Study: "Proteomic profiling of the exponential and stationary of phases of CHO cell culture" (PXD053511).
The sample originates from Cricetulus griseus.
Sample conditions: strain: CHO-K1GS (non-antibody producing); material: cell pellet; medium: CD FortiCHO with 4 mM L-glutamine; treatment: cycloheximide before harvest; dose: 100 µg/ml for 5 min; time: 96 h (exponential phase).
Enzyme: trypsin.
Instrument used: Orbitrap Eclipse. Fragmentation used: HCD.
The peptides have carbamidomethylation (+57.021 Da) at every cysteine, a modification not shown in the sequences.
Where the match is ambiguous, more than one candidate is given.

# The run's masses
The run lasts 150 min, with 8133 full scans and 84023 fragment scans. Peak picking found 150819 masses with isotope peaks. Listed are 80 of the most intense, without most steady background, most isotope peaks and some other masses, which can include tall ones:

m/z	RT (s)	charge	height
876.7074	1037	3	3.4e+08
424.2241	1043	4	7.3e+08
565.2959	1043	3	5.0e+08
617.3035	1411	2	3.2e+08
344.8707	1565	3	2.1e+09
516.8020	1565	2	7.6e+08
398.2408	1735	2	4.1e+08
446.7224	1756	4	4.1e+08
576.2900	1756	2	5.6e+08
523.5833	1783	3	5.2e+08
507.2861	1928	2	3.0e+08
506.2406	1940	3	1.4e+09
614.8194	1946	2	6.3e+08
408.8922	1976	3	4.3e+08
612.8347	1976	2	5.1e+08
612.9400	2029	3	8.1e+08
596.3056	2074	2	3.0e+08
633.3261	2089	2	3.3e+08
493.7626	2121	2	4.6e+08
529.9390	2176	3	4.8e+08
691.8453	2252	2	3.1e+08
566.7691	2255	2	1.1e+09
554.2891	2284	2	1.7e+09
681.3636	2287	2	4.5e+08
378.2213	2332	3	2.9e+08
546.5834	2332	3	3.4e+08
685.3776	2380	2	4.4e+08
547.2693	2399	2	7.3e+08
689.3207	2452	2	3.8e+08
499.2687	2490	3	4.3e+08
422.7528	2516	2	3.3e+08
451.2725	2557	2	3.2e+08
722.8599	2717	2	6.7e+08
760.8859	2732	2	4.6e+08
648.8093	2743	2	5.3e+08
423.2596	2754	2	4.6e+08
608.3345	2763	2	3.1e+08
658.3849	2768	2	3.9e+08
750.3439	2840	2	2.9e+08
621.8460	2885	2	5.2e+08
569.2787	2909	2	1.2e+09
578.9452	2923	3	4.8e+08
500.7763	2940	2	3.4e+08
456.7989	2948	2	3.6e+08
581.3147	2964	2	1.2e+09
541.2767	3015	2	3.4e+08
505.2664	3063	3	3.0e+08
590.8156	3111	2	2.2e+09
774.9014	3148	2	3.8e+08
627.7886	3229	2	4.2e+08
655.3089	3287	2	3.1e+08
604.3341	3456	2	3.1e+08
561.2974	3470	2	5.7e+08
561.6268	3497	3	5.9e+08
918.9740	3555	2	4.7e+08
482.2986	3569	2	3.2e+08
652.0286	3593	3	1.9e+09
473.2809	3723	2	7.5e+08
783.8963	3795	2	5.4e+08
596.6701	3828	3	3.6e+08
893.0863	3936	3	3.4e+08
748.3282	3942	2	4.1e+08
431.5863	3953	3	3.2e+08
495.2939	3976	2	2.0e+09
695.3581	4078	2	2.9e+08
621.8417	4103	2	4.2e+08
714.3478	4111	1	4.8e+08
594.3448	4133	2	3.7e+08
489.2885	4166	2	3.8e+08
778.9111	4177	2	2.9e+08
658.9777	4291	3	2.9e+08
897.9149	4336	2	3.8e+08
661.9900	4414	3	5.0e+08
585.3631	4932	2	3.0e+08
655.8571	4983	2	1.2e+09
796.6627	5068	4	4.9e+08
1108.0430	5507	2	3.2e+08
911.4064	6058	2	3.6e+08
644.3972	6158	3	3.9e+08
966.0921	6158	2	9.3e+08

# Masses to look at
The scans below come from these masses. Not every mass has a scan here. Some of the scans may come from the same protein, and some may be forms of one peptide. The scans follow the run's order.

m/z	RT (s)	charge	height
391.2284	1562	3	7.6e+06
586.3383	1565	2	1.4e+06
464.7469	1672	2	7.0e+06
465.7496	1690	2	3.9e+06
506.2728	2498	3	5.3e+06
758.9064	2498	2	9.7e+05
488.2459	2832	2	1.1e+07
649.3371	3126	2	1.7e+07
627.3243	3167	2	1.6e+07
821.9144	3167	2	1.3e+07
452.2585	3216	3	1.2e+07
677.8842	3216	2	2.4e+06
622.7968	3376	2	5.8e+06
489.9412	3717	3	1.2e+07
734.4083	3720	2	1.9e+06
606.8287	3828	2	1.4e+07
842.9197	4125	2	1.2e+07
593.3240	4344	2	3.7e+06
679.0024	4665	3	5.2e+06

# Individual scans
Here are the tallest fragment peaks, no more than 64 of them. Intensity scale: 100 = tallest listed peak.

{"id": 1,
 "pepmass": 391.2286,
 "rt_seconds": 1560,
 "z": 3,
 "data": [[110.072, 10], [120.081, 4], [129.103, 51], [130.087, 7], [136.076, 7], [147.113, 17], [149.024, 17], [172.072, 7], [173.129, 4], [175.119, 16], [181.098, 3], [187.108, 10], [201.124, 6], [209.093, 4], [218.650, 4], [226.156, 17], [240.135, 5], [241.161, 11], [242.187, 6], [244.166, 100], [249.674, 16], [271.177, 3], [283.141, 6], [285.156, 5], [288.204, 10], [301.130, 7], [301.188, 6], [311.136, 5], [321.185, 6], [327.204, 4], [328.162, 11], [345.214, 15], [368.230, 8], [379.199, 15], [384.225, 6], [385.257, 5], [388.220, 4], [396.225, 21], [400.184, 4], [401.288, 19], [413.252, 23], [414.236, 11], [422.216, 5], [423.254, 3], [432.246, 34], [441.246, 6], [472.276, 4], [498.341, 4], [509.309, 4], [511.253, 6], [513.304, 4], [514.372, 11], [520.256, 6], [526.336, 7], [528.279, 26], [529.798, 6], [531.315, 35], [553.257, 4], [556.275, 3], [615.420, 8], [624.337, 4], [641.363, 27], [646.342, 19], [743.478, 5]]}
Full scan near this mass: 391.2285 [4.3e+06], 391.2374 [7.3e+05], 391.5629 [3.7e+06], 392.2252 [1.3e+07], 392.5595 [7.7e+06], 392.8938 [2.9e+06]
Proposed peptide: IKGNLDVSTPK [99%]
From: Neuroblast differentiation-associated protein AHNAK isoform X20 (Ahnak, A0A9J7GVT0)
Peak annotations: 129.103 is y1-H2O+, 130.087 is y1-NH3+, 147.113 is y1+, 172.072 is int. GN, 187.108 is int. VS, 226.156 is y2-H2O+, 242.187 is b2+, 244.166 is y2+, 285.156 is int. GNL, 321.185 is b6++, 327.204 is y3-H2O+, 345.214 is y3+, 385.257 is a4+, 396.225 is b4-NH3+, 400.184 is int. GNLD, 413.252 is b4+, 414.236 is b8++, 432.246 is y4+, 498.341 is a5+, 509.309 is b5-NH3+, 513.304 is y5-H2O+, 526.336 is b5+, 529.798 is y10++, 531.315 is y5+, 624.337 is b6-NH3+, 641.363 is b6+, 646.342 is y6+

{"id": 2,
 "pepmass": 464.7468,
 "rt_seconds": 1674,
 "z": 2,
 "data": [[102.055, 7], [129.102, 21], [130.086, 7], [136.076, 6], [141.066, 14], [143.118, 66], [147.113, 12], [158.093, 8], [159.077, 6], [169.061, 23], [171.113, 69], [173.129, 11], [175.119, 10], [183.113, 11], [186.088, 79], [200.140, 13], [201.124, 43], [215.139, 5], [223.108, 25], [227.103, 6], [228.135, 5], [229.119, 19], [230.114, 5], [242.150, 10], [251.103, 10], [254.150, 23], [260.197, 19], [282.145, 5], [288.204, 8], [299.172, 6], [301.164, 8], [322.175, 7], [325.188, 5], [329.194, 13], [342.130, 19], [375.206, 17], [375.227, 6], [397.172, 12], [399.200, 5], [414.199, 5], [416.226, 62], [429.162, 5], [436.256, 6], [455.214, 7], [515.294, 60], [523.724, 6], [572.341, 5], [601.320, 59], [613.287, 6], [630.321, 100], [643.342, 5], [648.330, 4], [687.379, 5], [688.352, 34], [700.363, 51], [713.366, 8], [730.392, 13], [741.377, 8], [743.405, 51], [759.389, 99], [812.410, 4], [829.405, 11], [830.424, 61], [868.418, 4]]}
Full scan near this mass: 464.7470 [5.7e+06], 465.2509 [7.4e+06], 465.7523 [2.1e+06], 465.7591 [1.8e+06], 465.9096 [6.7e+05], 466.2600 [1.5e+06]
Proposed peptide: ANIDVSGPR [99%]
From: Neuroblast differentiation-associated protein AHNAK isoform X20 (Ahnak, A0A9J7GVT0)
Peak annotations: 158.093 is a2+, 169.061 is b2-NH3+, 175.119 is y1+, 186.088 is b2+, 282.145 is b3-NH3+, 299.172 is b3+, 329.194 is y3+, 397.172 is b4-NH3+, 399.200 is y4-NH3+, 414.199 is b4+, 416.226 is y4+, 515.294 is y5+, 630.321 is y6+, 743.405 is y7+
Probable co-eluting peptide: VAASPEDLK [z=2] - 147.113 is y1+, 171.113 is b2+, 242.150 is b3+, 260.197 is y2+, 375.227 is y3+, 601.320 is y5+, 688.352 is y6+, 759.389 is y7+, 830.424 is y8+

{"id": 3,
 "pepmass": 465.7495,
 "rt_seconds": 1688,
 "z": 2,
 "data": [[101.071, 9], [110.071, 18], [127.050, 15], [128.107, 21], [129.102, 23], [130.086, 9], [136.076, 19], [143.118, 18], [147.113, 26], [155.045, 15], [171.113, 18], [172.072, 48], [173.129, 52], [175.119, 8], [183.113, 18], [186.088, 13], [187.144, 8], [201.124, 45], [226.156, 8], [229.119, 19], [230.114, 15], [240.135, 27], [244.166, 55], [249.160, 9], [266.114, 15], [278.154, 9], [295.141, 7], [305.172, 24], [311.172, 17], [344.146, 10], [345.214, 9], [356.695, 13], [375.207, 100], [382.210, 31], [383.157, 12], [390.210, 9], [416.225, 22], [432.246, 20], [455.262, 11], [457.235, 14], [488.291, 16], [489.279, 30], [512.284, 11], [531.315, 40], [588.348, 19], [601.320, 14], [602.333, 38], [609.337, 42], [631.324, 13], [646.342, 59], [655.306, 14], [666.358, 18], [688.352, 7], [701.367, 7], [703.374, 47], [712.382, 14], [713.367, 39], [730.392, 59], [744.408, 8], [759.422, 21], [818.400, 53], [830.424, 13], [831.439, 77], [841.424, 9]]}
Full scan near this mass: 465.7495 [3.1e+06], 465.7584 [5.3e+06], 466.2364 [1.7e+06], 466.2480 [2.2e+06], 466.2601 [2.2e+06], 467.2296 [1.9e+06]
Against scan 1, the neutral mass is about 241.18 Da lighter. Recurring here: scan 1's y1+, y2+, y3+, y4+, y5+ and y6+. Moved by the same mass: scan 1's b4+ to 172.072 (b2+ here).
Proposed peptide: GNLDVSTPK [99%]
From: Neuroblast differentiation-associated protein AHNAK isoform X20 (Ahnak, A0A9J7GVT0)
Peak annotations: 129.102 is y1-H2O+, 130.086 is y1-NH3+, 147.113 is y1+, 155.045 is b2-NH3+, 172.072 is b2+, 226.156 is y2-H2O+, 244.166 is y2+, 345.214 is y3+, 383.157 is b4-NH3+, 432.246 is y4+, 457.235 is parent-NH3++, 531.315 is y5+, 646.342 is y6+, 759.422 is y7+
Probable co-eluting peptide: IDDVVNTR [z=2] - 175.119 is y1+, 229.119 is b2+, 344.146 is b3+, 390.210 is y3+, 489.279 is y4+, 588.348 is y5+, 703.374 is y6+, 818.400 is y7+

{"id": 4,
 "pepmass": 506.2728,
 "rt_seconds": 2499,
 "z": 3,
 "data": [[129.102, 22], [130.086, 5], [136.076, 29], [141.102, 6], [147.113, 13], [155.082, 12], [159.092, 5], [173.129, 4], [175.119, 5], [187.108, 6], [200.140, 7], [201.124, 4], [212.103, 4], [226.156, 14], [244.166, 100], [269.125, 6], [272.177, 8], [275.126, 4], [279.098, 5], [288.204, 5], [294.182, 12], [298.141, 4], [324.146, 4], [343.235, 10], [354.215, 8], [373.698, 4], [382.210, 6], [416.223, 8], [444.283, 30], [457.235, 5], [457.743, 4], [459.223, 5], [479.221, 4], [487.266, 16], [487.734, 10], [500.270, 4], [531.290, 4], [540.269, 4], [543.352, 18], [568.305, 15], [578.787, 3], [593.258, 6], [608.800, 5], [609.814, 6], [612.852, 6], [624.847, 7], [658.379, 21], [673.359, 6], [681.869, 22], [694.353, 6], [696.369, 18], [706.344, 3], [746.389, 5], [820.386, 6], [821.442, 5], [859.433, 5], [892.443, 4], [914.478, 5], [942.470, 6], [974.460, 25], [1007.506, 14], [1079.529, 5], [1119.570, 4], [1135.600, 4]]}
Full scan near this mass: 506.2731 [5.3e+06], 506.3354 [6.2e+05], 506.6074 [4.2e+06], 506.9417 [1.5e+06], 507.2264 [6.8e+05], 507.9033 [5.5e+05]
Proposed peptide: GPNIKGEYDVTVPK [99%]
From: Neuroblast differentiation-associated protein AHNAK isoform X20 (Ahnak, A0A9J7GVT0)
Peak annotations: 129.102 is y1-H2O+, 130.086 is y1-NH3+, 136.076 is imm. Y, 147.113 is y1+, 155.082 is b2+, 173.129 is int. VT-CO, 201.124 is int. VT, 212.103 is int. PN, 226.156 is y2-H2O+, 244.166 is y2+, 269.125 is b3+, 272.177 is y5++, 279.098 is int. YD, 343.235 is y3+, 354.215 is a4+, 382.210 is b4+, 444.283 is y4+, 479.221 is b9-NH3++, 487.266 is y13+++, 487.734 is b9++, 500.270 is parent-H2O+++, 543.352 is y5+, 568.305 is y10++, 578.787 is b11-H2O++, 624.847 is y11++, 658.379 is y6+, 673.359 is y12-NH3++, 681.869 is y12++, 696.369 is b7+, 821.442 is y7+, 859.433 is b8+, 974.460 is b9+, 1007.506 is y9+, 1135.600 is y10+

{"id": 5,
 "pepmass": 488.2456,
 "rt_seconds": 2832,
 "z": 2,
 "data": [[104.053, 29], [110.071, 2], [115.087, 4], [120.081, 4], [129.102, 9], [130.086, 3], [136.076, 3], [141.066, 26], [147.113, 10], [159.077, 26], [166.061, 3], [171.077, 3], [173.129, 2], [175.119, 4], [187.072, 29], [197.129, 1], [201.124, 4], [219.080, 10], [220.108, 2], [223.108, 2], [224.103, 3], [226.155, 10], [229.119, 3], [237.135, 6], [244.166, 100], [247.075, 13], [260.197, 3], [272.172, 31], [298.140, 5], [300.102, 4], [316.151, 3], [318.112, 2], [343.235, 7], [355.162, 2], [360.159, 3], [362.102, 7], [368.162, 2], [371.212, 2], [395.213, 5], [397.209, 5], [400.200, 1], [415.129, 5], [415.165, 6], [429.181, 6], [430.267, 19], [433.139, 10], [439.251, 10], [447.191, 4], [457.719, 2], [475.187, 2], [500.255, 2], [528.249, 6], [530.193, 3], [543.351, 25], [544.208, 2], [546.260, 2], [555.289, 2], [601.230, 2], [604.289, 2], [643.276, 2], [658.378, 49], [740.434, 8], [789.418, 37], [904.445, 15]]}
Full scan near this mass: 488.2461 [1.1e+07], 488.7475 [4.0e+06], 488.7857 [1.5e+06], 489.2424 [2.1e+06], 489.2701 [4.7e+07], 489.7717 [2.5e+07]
Proposed peptide: ADMDISVPK [99%]
From: Neuroblast differentiation-associated protein AHNAK isoform X20 (Ahnak, A0A9J7GVT0)
Peak annotations: 104.053 is imm. M, 129.102 is y1-H2O+, 130.086 is y1-NH3+, 147.113 is y1+, 159.077 is a2+, 173.129 is int. IS-CO, 187.072 is b2+, 197.129 is int. VP, 201.124 is int. IS, 219.080 is int. DM-CO, 226.155 is y2-H2O+, 229.119 is int. DI, 244.166 is y2+, 247.075 is int. DM, 298.140 is int. DIS-H2O, 300.102 is b3-H2O+, 316.151 is int. DIS, 318.112 is b3+, 343.235 is y3+, 360.159 is int. MDI, 362.102 is int. DMD, 395.213 is y7++, 415.129 is b4-H2O+, 430.267 is y4+, 433.139 is b4+, 447.191 is int. MDIS, 475.187 is int. DMDI, 543.351 is y5+, 658.378 is y6+, 789.418 is y7+, 904.445 is y8+

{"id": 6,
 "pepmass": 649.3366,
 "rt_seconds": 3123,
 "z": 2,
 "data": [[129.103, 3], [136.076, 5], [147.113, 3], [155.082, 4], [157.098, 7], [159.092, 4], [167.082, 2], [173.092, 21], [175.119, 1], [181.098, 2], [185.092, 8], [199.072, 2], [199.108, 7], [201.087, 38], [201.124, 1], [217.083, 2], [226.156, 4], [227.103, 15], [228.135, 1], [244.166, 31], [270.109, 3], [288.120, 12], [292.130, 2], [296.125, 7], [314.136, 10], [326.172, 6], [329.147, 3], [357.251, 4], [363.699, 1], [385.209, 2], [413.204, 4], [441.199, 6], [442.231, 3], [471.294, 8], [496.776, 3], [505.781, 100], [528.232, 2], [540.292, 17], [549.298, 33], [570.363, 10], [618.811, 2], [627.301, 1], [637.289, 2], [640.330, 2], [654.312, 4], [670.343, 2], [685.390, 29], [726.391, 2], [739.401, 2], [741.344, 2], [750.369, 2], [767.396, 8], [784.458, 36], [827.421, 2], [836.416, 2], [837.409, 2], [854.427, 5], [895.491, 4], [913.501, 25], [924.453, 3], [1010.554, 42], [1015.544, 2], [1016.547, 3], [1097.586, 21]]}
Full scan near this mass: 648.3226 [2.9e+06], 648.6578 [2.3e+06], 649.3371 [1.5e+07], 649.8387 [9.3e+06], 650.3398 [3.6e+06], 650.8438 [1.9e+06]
Proposed peptide: AESPEVDVNLPK [99%]
From: Neuroblast differentiation-associated protein AHNAK isoform X20 (Ahnak, A0A9J7GVT0)
Peak annotations: 129.103 is y1-H2O+, 147.113 is y1+, 157.098 is int. SP-CO, 167.082 is int. SP-H2O, 173.092 is a2+, 185.092 is int. SP, 199.072 is int. ES-H2O, 199.108 is int. PE-CO, 201.087 is b2+, 217.083 is int. ES, 226.156 is y2-H2O+, 227.103 is int. PE, 228.135 is int. NL, 244.166 is y2+, 270.109 is b3-H2O+, 288.120 is b3+, 296.125 is int. ESP-H2O, 314.136 is int. ESP, 326.172 is int. PEV, 329.147 is int. DVN, 357.251 is y3+, 413.204 is int. SPEV, 441.199 is int. PEVD, 442.231 is int. DVNL, 471.294 is y4+, 496.776 is y9-H2O++, 505.781 is y9++, 540.292 is y10-H2O++, 549.298 is y10++, 570.363 is y5+, 640.330 is parent-H2O++, 654.312 is int. PEVDVN, 685.390 is y6+, 784.458 is y7+, 895.491 is y8-H2O+, 913.501 is y8+, 1010.554 is y9+, 1097.586 is y10+

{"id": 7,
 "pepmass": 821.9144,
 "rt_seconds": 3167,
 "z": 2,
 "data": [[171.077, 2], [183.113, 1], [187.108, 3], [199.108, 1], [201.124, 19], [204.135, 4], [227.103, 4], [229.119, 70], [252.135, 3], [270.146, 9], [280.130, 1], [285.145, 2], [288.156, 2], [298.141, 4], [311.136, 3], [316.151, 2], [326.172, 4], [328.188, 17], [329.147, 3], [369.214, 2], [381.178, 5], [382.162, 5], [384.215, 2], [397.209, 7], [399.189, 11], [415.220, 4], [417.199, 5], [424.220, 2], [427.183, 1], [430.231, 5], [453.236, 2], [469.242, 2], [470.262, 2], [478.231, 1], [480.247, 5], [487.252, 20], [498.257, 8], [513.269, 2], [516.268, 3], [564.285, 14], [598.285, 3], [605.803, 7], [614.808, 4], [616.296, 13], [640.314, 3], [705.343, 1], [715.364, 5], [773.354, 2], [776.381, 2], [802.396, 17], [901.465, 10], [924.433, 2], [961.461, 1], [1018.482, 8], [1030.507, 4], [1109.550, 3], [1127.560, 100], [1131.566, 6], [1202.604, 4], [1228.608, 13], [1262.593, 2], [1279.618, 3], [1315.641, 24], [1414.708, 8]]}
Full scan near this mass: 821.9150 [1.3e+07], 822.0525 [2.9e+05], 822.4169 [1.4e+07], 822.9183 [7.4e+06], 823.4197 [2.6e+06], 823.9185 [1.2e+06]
Proposed peptide: VEVSTPEVSVEGPEGK [99%]
From: Neuroblast differentiation-associated protein AHNAK isoform X20 (Ahnak, A0A9J7GVT0)
Peak annotations: 187.108 is y2-NH3+, 199.108 is int. TP, 201.124 is a2+, 204.135 is y2+, 227.103 is int. PE, 229.119 is b2+, 270.146 is int. VST-H2O, 288.156 is int. VST, 316.151 is y3-NH3+, 326.172 is int. PEV, 328.188 is b3+, 397.209 is b4-H2O+, 415.220 is b4+, 417.199 is int. EVST, 430.231 is y4+, 469.242 is y5-H2O+, 487.252 is y5+, 498.257 is b5-H2O+, 516.268 is b5+, 564.285 is y11++, 598.285 is y6-H2O+, 605.803 is y12-H2O++, 614.808 is y12++, 616.296 is y6+, 715.364 is y7+, 802.396 is y8+, 901.465 is y9+, 1030.507 is y10+, 1109.550 is y11-H2O+, 1127.560 is y11+, 1228.608 is y12+, 1315.641 is y13+, 1414.708 is y14+
Probable co-eluting peptide: EAQLALGNAAADATEAK [z=2] - 329.147 is b3+, 513.269 is b5+, 705.343 is y7+, 776.381 is y8+, 961.461 is y10+, 1018.482 is y11+, 1131.566 is y12+, 1202.604 is y13+

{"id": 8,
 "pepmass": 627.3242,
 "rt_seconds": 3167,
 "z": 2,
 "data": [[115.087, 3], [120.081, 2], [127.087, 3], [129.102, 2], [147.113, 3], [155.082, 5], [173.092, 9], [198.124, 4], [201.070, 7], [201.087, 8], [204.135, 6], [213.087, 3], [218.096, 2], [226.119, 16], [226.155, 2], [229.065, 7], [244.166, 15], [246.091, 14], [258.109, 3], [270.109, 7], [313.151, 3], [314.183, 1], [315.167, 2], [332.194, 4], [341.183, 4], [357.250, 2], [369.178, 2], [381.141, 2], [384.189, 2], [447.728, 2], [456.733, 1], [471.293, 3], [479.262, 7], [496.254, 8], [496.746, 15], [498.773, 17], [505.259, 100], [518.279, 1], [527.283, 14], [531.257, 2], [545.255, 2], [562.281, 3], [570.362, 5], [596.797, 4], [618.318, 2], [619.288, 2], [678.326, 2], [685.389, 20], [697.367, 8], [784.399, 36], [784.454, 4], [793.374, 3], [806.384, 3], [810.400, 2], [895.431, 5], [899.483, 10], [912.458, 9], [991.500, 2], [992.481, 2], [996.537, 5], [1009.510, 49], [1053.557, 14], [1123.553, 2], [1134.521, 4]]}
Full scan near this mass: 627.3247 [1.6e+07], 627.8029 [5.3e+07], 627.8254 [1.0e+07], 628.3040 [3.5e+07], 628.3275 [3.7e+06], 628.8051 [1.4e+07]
Proposed peptide: AEGPDVDVNLPK [99%]
From: Neuroblast differentiation-associated protein AHNAK isoform X20 (Ahnak, A0A9J7GVT0)
Peak annotations: 129.102 is y1-H2O+, 147.113 is y1+, 173.092 is a2+, 201.087 is b2+, 226.155 is y2-H2O+, 244.166 is y2+, 258.109 is b3+, 270.109 is int. GPD, 357.250 is y3+, 369.178 is int. GPDV, 471.293 is y4+, 498.773 is y9++, 518.279 is y10-H2O++, 527.283 is y10++, 570.362 is y5+, 618.318 is parent-H2O++, 685.389 is y6+, 784.454 is y7+, 899.483 is y8+, 996.537 is y9+, 1053.557 is y10+
Probable co-eluting peptide: MNPQSAFFQGK [z=2] - 204.135 is y2+, 246.091 is b2+, 332.194 is y3+, 479.262 is y4+, 697.367 is y6+, 784.399 is y7+, 912.458 is y8+, 1009.510 is y9+, 1123.553 is y10+

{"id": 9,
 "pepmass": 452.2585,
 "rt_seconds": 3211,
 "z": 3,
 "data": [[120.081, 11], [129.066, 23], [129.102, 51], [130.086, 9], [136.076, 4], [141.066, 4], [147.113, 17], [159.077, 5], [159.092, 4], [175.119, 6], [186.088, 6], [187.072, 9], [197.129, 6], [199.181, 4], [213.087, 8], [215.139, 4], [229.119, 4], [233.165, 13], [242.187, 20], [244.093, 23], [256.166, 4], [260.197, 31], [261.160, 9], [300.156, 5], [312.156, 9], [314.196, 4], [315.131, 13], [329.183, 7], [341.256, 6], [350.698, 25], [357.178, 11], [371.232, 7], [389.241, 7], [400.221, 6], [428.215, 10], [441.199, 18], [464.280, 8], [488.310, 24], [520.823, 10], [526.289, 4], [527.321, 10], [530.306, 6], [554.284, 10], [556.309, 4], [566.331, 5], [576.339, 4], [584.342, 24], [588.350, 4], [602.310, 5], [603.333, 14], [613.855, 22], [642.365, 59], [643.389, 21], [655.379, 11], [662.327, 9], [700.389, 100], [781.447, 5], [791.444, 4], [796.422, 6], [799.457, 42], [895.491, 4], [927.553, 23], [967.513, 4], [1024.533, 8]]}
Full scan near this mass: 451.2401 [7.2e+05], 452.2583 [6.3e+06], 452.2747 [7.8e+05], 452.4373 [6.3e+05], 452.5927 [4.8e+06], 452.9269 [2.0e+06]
Proposed peptide: AGGEIKVPDVELK [99%]
From: Neuroblast differentiation-associated protein AHNAK isoform X20 (Ahnak, A0A9J7GVT0)
Peak annotations: 129.066 is b2+, 129.102 is y1-H2O+, 130.086 is y1-NH3+, 147.113 is y1+, 159.077 is int. GE-CO, 186.088 is b3+, 187.072 is int. GE, 197.129 is int. VP, 213.087 is int. PD, 229.119 is int. VE, 242.187 is y2-H2O+, 244.093 is int. GGE, 260.197 is y2+, 300.156 is int. GEI, 312.156 is int. VPD, 315.131 is b4+, 341.256 is int. IKV, 350.698 is y6++, 357.178 is int. GGEI, 371.232 is y3-H2O+, 389.241 is y3+, 400.221 is a5+, 428.215 is b5+, 441.199 is int. PDVE, 464.280 is y8++, 488.310 is y4+, 520.823 is y9++, 554.284 is int. PDVEL, 556.309 is b6+, 576.339 is y10-H2O++, 603.333 is y5+, 613.855 is y11++, 642.365 is y12++, 655.379 is b7+, 700.389 is y6+, 781.447 is y7-H2O+, 799.457 is y7+, 927.553 is y8+

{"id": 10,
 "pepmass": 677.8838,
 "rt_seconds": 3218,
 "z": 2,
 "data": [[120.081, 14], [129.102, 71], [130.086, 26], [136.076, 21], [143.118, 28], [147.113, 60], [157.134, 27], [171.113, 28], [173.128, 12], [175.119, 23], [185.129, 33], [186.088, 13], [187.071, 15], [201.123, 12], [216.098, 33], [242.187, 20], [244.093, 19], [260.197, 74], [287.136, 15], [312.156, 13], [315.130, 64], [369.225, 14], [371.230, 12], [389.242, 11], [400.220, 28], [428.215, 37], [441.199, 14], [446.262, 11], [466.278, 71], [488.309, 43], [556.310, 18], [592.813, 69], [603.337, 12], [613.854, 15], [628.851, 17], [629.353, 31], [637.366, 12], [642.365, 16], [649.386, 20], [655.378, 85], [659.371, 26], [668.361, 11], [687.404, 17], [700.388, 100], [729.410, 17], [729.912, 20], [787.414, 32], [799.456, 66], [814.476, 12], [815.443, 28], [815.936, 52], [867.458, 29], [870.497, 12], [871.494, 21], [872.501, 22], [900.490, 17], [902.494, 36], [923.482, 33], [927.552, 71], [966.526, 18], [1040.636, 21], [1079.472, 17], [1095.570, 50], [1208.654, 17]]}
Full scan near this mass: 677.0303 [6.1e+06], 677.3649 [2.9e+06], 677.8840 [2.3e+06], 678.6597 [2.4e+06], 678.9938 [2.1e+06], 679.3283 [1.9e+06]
Same neutral mass as scan 9, in a different charge state and at about the same time. Shared peaks include scan 9's y3+, y4+, y5+, y6+, y7+, y8+, y11++ and y12++.
Proposed peptide: AGGEIKVPDVELK [99%]
From: Neuroblast differentiation-associated protein AHNAK isoform X20 (Ahnak, A0A9J7GVT0)
Peak annotations: 129.102 is y1-H2O+, 130.086 is y1-NH3+, 147.113 is y1+, 186.088 is b3+, 187.071 is int. GE, 242.187 is y2-H2O+, 244.093 is int. GGE, 260.197 is y2+, 287.136 is a4+, 312.156 is int. VPD, 315.130 is b4+, 371.230 is y3-H2O+, 389.242 is y3+, 428.215 is b5+, 441.199 is int. PDVE, 488.309 is y4+, 556.310 is b6+, 603.337 is y5+, 613.854 is y11++, 637.366 is b7-H2O+, 642.365 is y12++, 655.378 is b7+, 700.388 is y6+, 799.456 is y7+, 867.458 is b9+, 927.552 is y8+, 966.526 is b10+, 1040.636 is y9+, 1095.570 is b11+, 1208.654 is b12+
Probable co-eluting peptide: LASQGDSIGSQLGPIHPPPR [z=3] - 175.119 is y1+, 185.129 is b2+, 369.225 is y3+, 400.220 is b4+, 466.278 is y4+, 870.497 is y8+

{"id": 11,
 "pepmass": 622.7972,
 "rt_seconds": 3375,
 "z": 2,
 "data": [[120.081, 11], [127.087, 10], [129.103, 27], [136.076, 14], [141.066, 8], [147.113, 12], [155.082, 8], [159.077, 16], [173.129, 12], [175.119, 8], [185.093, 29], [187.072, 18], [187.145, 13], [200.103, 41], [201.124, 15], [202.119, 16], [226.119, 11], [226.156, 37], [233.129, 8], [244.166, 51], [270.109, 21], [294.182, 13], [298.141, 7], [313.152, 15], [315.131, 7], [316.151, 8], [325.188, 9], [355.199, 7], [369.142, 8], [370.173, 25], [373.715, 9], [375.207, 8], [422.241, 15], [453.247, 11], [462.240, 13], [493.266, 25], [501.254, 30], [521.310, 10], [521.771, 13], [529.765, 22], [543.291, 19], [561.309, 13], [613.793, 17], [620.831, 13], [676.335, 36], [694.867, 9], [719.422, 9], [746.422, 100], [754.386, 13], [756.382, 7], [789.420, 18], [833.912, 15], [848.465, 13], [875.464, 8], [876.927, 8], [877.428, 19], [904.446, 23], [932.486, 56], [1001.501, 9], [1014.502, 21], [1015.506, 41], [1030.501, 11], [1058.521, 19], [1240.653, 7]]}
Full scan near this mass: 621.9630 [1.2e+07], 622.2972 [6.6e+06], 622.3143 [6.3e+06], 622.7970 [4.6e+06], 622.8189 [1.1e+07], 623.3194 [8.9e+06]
Proposed peptide: GEGPDLDVSMPK [99%]
From: Neuroblast differentiation-associated protein AHNAK isoform X20 (Ahnak, A0A9J7GVT0)
Peak annotations: 129.103 is y1-H2O+, 147.113 is y1+, 159.077 is a2+, 187.072 is b2+, 226.156 is y2-H2O+, 244.166 is y2+, 270.109 is int. GPD, 375.207 is y3+, 462.240 is y4+, 501.254 is y9++, 529.765 is y10++, 561.309 is y5+, 613.793 is parent-H2O++, 676.335 is y6+, 789.420 is y7+, 904.446 is y8+, 1001.501 is y9+, 1058.521 is y10+
Probable co-eluting peptide: LSDYFPKPYPNPEAAR [z=3] - 175.119 is y1+, 201.124 is b2+, 316.151 is b3+, 543.291 is y5+, 754.386 is y7+, 1014.502 is y9+

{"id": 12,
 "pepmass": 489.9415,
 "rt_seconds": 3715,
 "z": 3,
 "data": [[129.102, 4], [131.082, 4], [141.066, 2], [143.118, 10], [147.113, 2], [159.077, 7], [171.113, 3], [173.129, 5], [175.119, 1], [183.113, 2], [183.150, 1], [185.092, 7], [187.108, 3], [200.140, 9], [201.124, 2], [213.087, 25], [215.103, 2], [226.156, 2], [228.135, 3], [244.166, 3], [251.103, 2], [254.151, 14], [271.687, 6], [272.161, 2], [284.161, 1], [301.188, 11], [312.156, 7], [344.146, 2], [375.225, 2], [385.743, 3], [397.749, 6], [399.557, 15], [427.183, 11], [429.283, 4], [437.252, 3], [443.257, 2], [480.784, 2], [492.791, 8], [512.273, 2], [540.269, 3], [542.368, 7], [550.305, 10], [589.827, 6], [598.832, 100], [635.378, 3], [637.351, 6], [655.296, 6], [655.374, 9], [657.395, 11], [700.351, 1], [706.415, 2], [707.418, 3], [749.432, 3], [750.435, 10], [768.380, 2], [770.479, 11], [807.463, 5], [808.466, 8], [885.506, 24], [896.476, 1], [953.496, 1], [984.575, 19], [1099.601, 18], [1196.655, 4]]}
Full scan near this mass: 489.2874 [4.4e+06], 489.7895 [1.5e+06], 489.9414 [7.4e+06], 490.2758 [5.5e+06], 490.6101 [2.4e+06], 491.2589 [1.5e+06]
Proposed peptide: ASLPDVDLDLKGPK [99%]
From: Neuroblast differentiation-associated protein AHNAK isoform X20 (Ahnak, A0A9J7GVT0)
Peak annotations: 129.102 is y1-H2O+, 131.082 is a2+, 141.066 is b2-H2O+, 147.113 is y1+, 159.077 is b2+, 173.129 is int. SL-CO, 183.113 is int. SL-H2O, 185.092 is int. PD-CO, 187.108 is int. DV-CO, 201.124 is int. SL, 213.087 is int. PD, 215.103 is int. DV, 226.156 is y2-H2O+, 244.166 is y2+, 254.151 is b3-H2O+, 271.687 is y5++, 272.161 is b3+, 284.161 is y3-NH3+, 301.188 is y3+, 312.156 is int. PDV, 344.146 is int. DLD, 385.743 is y7++, 399.557 is y11+++, 427.183 is int. PDVD, 429.283 is y4+, 437.252 is y12+++, 443.257 is y8++, 492.791 is y9++, 540.269 is int. PDVDL, 542.368 is y5+, 550.305 is y10++, 589.827 is y11-H2O++, 598.832 is y11++, 655.296 is int. PDVDLD, 655.374 is y12++, 657.395 is y6+, 770.479 is y7+, 885.506 is y8+, 984.575 is y9+, 1099.601 is y10+, 1196.655 is y11+

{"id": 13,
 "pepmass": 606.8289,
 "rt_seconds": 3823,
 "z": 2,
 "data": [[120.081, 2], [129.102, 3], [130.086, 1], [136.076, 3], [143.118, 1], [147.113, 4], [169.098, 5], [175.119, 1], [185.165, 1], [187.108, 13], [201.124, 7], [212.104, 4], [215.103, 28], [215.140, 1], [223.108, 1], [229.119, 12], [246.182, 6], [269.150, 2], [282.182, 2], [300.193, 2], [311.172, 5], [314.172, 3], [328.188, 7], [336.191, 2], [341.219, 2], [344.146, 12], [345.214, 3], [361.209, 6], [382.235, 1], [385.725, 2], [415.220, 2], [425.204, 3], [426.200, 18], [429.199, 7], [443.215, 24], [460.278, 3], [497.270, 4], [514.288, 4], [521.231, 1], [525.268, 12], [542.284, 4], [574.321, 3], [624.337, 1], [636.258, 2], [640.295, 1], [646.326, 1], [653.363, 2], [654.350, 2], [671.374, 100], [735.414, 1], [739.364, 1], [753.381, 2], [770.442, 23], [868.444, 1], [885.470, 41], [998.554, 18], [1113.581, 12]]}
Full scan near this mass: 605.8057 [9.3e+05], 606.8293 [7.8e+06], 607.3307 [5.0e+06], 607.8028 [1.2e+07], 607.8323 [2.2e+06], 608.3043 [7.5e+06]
Proposed peptide: VDIDVPNVDVK [99%]
From: Neuroblast differentiation-associated protein AHNAK isoform X20 (Ahnak, A0A9J7GVT0)
Peak annotations: 129.102 is y1-H2O+, 130.086 is y1-NH3+, 147.113 is y1+, 187.108 is a2+, 201.124 is int. DI-CO, 212.104 is int. PN, 215.103 is b2+, 229.119 is int. DI, 246.182 is y2+, 300.193 is a3+, 311.172 is int. VPN, 314.172 is int. VDV, 328.188 is b3+, 336.191 is y6++, 344.146 is int. DID, 361.209 is y3+, 385.725 is y7++, 415.220 is a4+, 425.204 is b4-H2O+, 426.200 is int. DVPN, 443.215 is b4+, 460.278 is y4+, 514.288 is a5+, 525.268 is int. PNVDV, 542.284 is b5+, 574.321 is y5+, 653.363 is y6-H2O+, 654.350 is y6-NH3+, 671.374 is y6+, 753.381 is b7+, 770.442 is y7+, 868.444 is y8-NH3+, 885.470 is y8+, 998.554 is y9+, 1113.581 is y10+

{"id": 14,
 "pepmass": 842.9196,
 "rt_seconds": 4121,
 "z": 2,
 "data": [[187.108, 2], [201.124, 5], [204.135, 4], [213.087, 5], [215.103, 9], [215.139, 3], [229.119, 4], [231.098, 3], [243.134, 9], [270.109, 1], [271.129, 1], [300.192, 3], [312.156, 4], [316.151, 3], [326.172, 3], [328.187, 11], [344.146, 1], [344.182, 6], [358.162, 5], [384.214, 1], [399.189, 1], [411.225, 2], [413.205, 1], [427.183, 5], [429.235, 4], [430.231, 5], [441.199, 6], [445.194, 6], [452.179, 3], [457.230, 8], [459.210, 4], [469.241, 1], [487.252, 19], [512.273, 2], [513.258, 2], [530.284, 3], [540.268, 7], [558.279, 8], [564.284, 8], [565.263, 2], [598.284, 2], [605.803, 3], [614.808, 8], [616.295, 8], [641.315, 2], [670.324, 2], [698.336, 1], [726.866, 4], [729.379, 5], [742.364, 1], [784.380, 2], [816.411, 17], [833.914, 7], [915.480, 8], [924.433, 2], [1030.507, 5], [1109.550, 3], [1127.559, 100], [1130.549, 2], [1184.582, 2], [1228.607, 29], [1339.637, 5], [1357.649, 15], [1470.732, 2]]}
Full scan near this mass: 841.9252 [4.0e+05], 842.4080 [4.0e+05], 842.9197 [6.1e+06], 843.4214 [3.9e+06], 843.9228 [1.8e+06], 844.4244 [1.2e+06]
Proposed peptide: VDIETPDVSLEGPEGK [99%]
From: Neuroblast differentiation-associated protein AHNAK isoform X20 (Ahnak, A0A9J7GVT0)
Peak annotations: 187.108 is a2+, 201.124 is int. SL, 204.135 is y2+, 213.087 is int. PD, 215.103 is b2+, 215.139 is int. IE-CO, 229.119 is int. DI, 231.098 is int. ET, 243.134 is int. IE, 300.192 is a3+, 312.156 is int. PDV, 316.151 is y3-NH3+, 326.172 is int. IET-H2O, 328.187 is b3+, 344.182 is int. IET, 358.162 is int. DIE, 399.189 is int. PDVS, 413.205 is y4-NH3+, 429.235 is a4+, 430.231 is y4+, 457.230 is b4+, 459.210 is int. DIET, 469.241 is y5-H2O+, 487.252 is y5+, 512.273 is int. PDVSL, 530.284 is a5+, 540.268 is b5-H2O+, 558.279 is b5+, 564.284 is y11++, 598.284 is y6-H2O+, 605.803 is y12-H2O++, 614.808 is y12++, 616.295 is y6+, 641.315 is int. PDVSLE, 670.324 is y13-H2O++, 726.866 is y14-H2O++, 729.379 is y7+, 784.380 is y15-H2O++, 816.411 is y8+, 833.914 is parent-H2O++, 915.480 is y9+, 1030.507 is y10+, 1109.550 is y11-H2O+, 1127.559 is y11+, 1228.607 is y12+, 1339.637 is y13-H2O+, 1357.649 is y13+, 1470.732 is y14+

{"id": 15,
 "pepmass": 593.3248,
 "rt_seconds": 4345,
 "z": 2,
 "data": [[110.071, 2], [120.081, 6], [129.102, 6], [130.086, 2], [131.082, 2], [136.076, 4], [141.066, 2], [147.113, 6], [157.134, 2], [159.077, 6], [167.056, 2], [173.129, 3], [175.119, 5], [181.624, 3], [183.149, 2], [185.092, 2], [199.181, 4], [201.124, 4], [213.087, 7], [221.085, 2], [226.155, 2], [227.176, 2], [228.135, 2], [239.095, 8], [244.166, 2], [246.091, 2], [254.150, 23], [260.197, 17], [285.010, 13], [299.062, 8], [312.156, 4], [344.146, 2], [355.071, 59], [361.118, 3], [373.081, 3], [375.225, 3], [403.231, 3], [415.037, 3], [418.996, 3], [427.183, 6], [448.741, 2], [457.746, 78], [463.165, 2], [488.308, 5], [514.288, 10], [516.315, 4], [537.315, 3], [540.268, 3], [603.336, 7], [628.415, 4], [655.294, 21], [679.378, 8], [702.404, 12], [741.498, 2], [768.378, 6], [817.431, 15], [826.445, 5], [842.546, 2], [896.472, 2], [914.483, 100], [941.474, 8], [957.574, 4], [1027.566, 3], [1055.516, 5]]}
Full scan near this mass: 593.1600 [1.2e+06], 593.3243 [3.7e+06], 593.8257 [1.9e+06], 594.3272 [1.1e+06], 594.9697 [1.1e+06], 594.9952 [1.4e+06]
Relative to scan 12, the neutral mass is about 282.17 Da lighter. The peaks in common include that scan's b2+ and y1+. Moved by the same mass: that scan's y5+ to 260.197 (y2+ here), y6+ to 375.225 (y3+ here), y7+ to 488.308 (y4+ here), y8+ to 603.336 (y5+ here), y9+ to 702.404 (y6+ here).
Proposed peptide: ASLPDVDLDLK [99%]
From: Neuroblast differentiation-associated protein AHNAK isoform X20 (Ahnak, A0A9J7GVT0)
Peak annotations: 129.102 is y1-H2O+, 130.086 is y1-NH3+, 131.082 is a2+, 141.066 is b2-H2O+, 147.113 is y1+, 159.077 is b2+, 173.129 is int. SL-CO, 185.092 is int. PD-CO, 201.124 is int. SL, 213.087 is int. PD, 244.166 is a3+, 254.150 is b3-H2O+, 260.197 is y2+, 312.156 is int. PDV, 344.146 is int. DLD, 375.225 is y3+, 427.183 is int. PDVD, 448.741 is y8-H2O++, 457.746 is y8++, 488.308 is y4+, 514.288 is y9++, 540.268 is int. PDVDL, 603.336 is y5+, 655.294 is int. PDVDLD, 702.404 is y6+, 817.431 is y7+, 896.472 is y8-H2O+, 914.483 is y8+, 1027.566 is y9+
Probable co-eluting peptide: MNDFYILDR [z=2] - 175.119 is y1+, 246.091 is b2+, 361.118 is b3+, 403.231 is y3+, 516.315 is y4+, 679.378 is y5+, 826.445 is y6+, 941.474 is y7+, 1055.516 is y8+

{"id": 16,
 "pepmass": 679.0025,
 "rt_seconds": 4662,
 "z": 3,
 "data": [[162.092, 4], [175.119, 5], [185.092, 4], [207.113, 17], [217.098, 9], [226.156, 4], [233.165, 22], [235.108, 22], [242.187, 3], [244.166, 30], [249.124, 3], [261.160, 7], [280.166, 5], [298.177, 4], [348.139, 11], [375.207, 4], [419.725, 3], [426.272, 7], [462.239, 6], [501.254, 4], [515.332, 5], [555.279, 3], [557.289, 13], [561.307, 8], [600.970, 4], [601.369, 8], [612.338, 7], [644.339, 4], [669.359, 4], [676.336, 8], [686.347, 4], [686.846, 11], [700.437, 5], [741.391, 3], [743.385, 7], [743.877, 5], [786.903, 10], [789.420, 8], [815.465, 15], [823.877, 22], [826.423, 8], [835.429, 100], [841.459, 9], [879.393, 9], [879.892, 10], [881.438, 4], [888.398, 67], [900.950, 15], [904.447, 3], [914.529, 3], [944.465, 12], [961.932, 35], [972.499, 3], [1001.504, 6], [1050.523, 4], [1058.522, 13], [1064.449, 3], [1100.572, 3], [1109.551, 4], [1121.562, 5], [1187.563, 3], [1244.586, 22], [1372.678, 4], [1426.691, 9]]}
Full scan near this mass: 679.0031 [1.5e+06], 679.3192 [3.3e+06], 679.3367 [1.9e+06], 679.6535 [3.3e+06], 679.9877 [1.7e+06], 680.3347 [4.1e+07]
Against scan 11, this peptide measures about 790.41 Da heavier. Recurring here: that scan's y4+, y5+, y6+, y7+, y8+, y9+, y9++ and y10+.
Proposed peptide: FSMPSLKGEGPDLDVSMPK [99%]
From: Neuroblast differentiation-associated protein AHNAK isoform X20 (Ahnak, A0A9J7GVT0)
Peak annotations: 185.092 is int. PS, 207.113 is a2+, 217.098 is b2-H2O+, 226.156 is y2-H2O+, 235.108 is b2+, 242.187 is int. LK, 244.166 is y2+, 280.166 is int. PSL-H2O, 298.177 is int. PSL, 348.139 is b3-H2O+, 375.207 is y3+, 426.272 is int. PSLK, 462.239 is y4+, 501.254 is y9++, 557.289 is y16+++, 561.307 is y5+, 600.970 is y17+++, 612.338 is int. PSLKGE, 676.336 is y6+, 686.846 is y13++, 743.385 is y14++, 786.903 is y15++, 789.420 is y7+, 826.423 is y16-H2O++, 835.429 is y16++, 900.950 is y17++, 904.447 is y8+, 944.465 is y18++, 1001.504 is y9+, 1058.522 is y10+, 1187.563 is y11+, 1244.586 is y12+, 1372.678 is y13+
Probable co-eluting peptide: LFECDRDQMYYNLLR [z=3] - 175.119 is y1+, 261.160 is b2+, 515.332 is y4+, 841.459 is y6+, 972.499 is y7+, 1064.449 is b8+

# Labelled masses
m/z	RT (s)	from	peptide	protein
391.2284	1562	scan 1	IKGNLDVSTPK	Ahnak
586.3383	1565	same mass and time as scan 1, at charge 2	IKGNLDVSTPK	Ahnak
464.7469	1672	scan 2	ANIDVSGPR	Ahnak
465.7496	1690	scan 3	GNLDVSTPK	Ahnak
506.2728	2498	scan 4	GPNIKGEYDVTVPK	Ahnak
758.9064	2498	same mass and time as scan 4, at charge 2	GPNIKGEYDVTVPK	Ahnak
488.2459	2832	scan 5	ADMDISVPK	Ahnak
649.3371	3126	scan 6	AESPEVDVNLPK	Ahnak
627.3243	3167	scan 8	AEGPDVDVNLPK	Ahnak
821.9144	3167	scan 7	VEVSTPEVSVEGPEGK	Ahnak
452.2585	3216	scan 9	AGGEIKVPDVELK	Ahnak
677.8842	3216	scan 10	AGGEIKVPDVELK	Ahnak
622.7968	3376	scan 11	GEGPDLDVSMPK	Ahnak
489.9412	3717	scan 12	ASLPDVDLDLKGPK	Ahnak
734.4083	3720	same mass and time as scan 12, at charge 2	ASLPDVDLDLKGPK	Ahnak
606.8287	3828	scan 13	VDIDVPNVDVK	Ahnak
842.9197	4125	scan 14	VDIETPDVSLEGPEGK	Ahnak
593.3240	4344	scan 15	ASLPDVDLDLK	Ahnak
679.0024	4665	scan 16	FSMPSLKGEGPDLDVSMPK	Ahnak

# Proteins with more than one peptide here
- Scans 1, 2, 3, 4, 5, 6, 7, 8, 9, 10, 11, 12, 13, 14, 15 and 16: 15 peptides of Neuroblast differentiation-associated protein AHNAK isoform X20 (Ahnak, A0A9J7GVT0). These scans cover residues 785-800, 843-855, 859-869, 892-912, 957-970, 1006-1033, 1067-1091, 1141-1152 and 1162-1177 of its 5551 residues.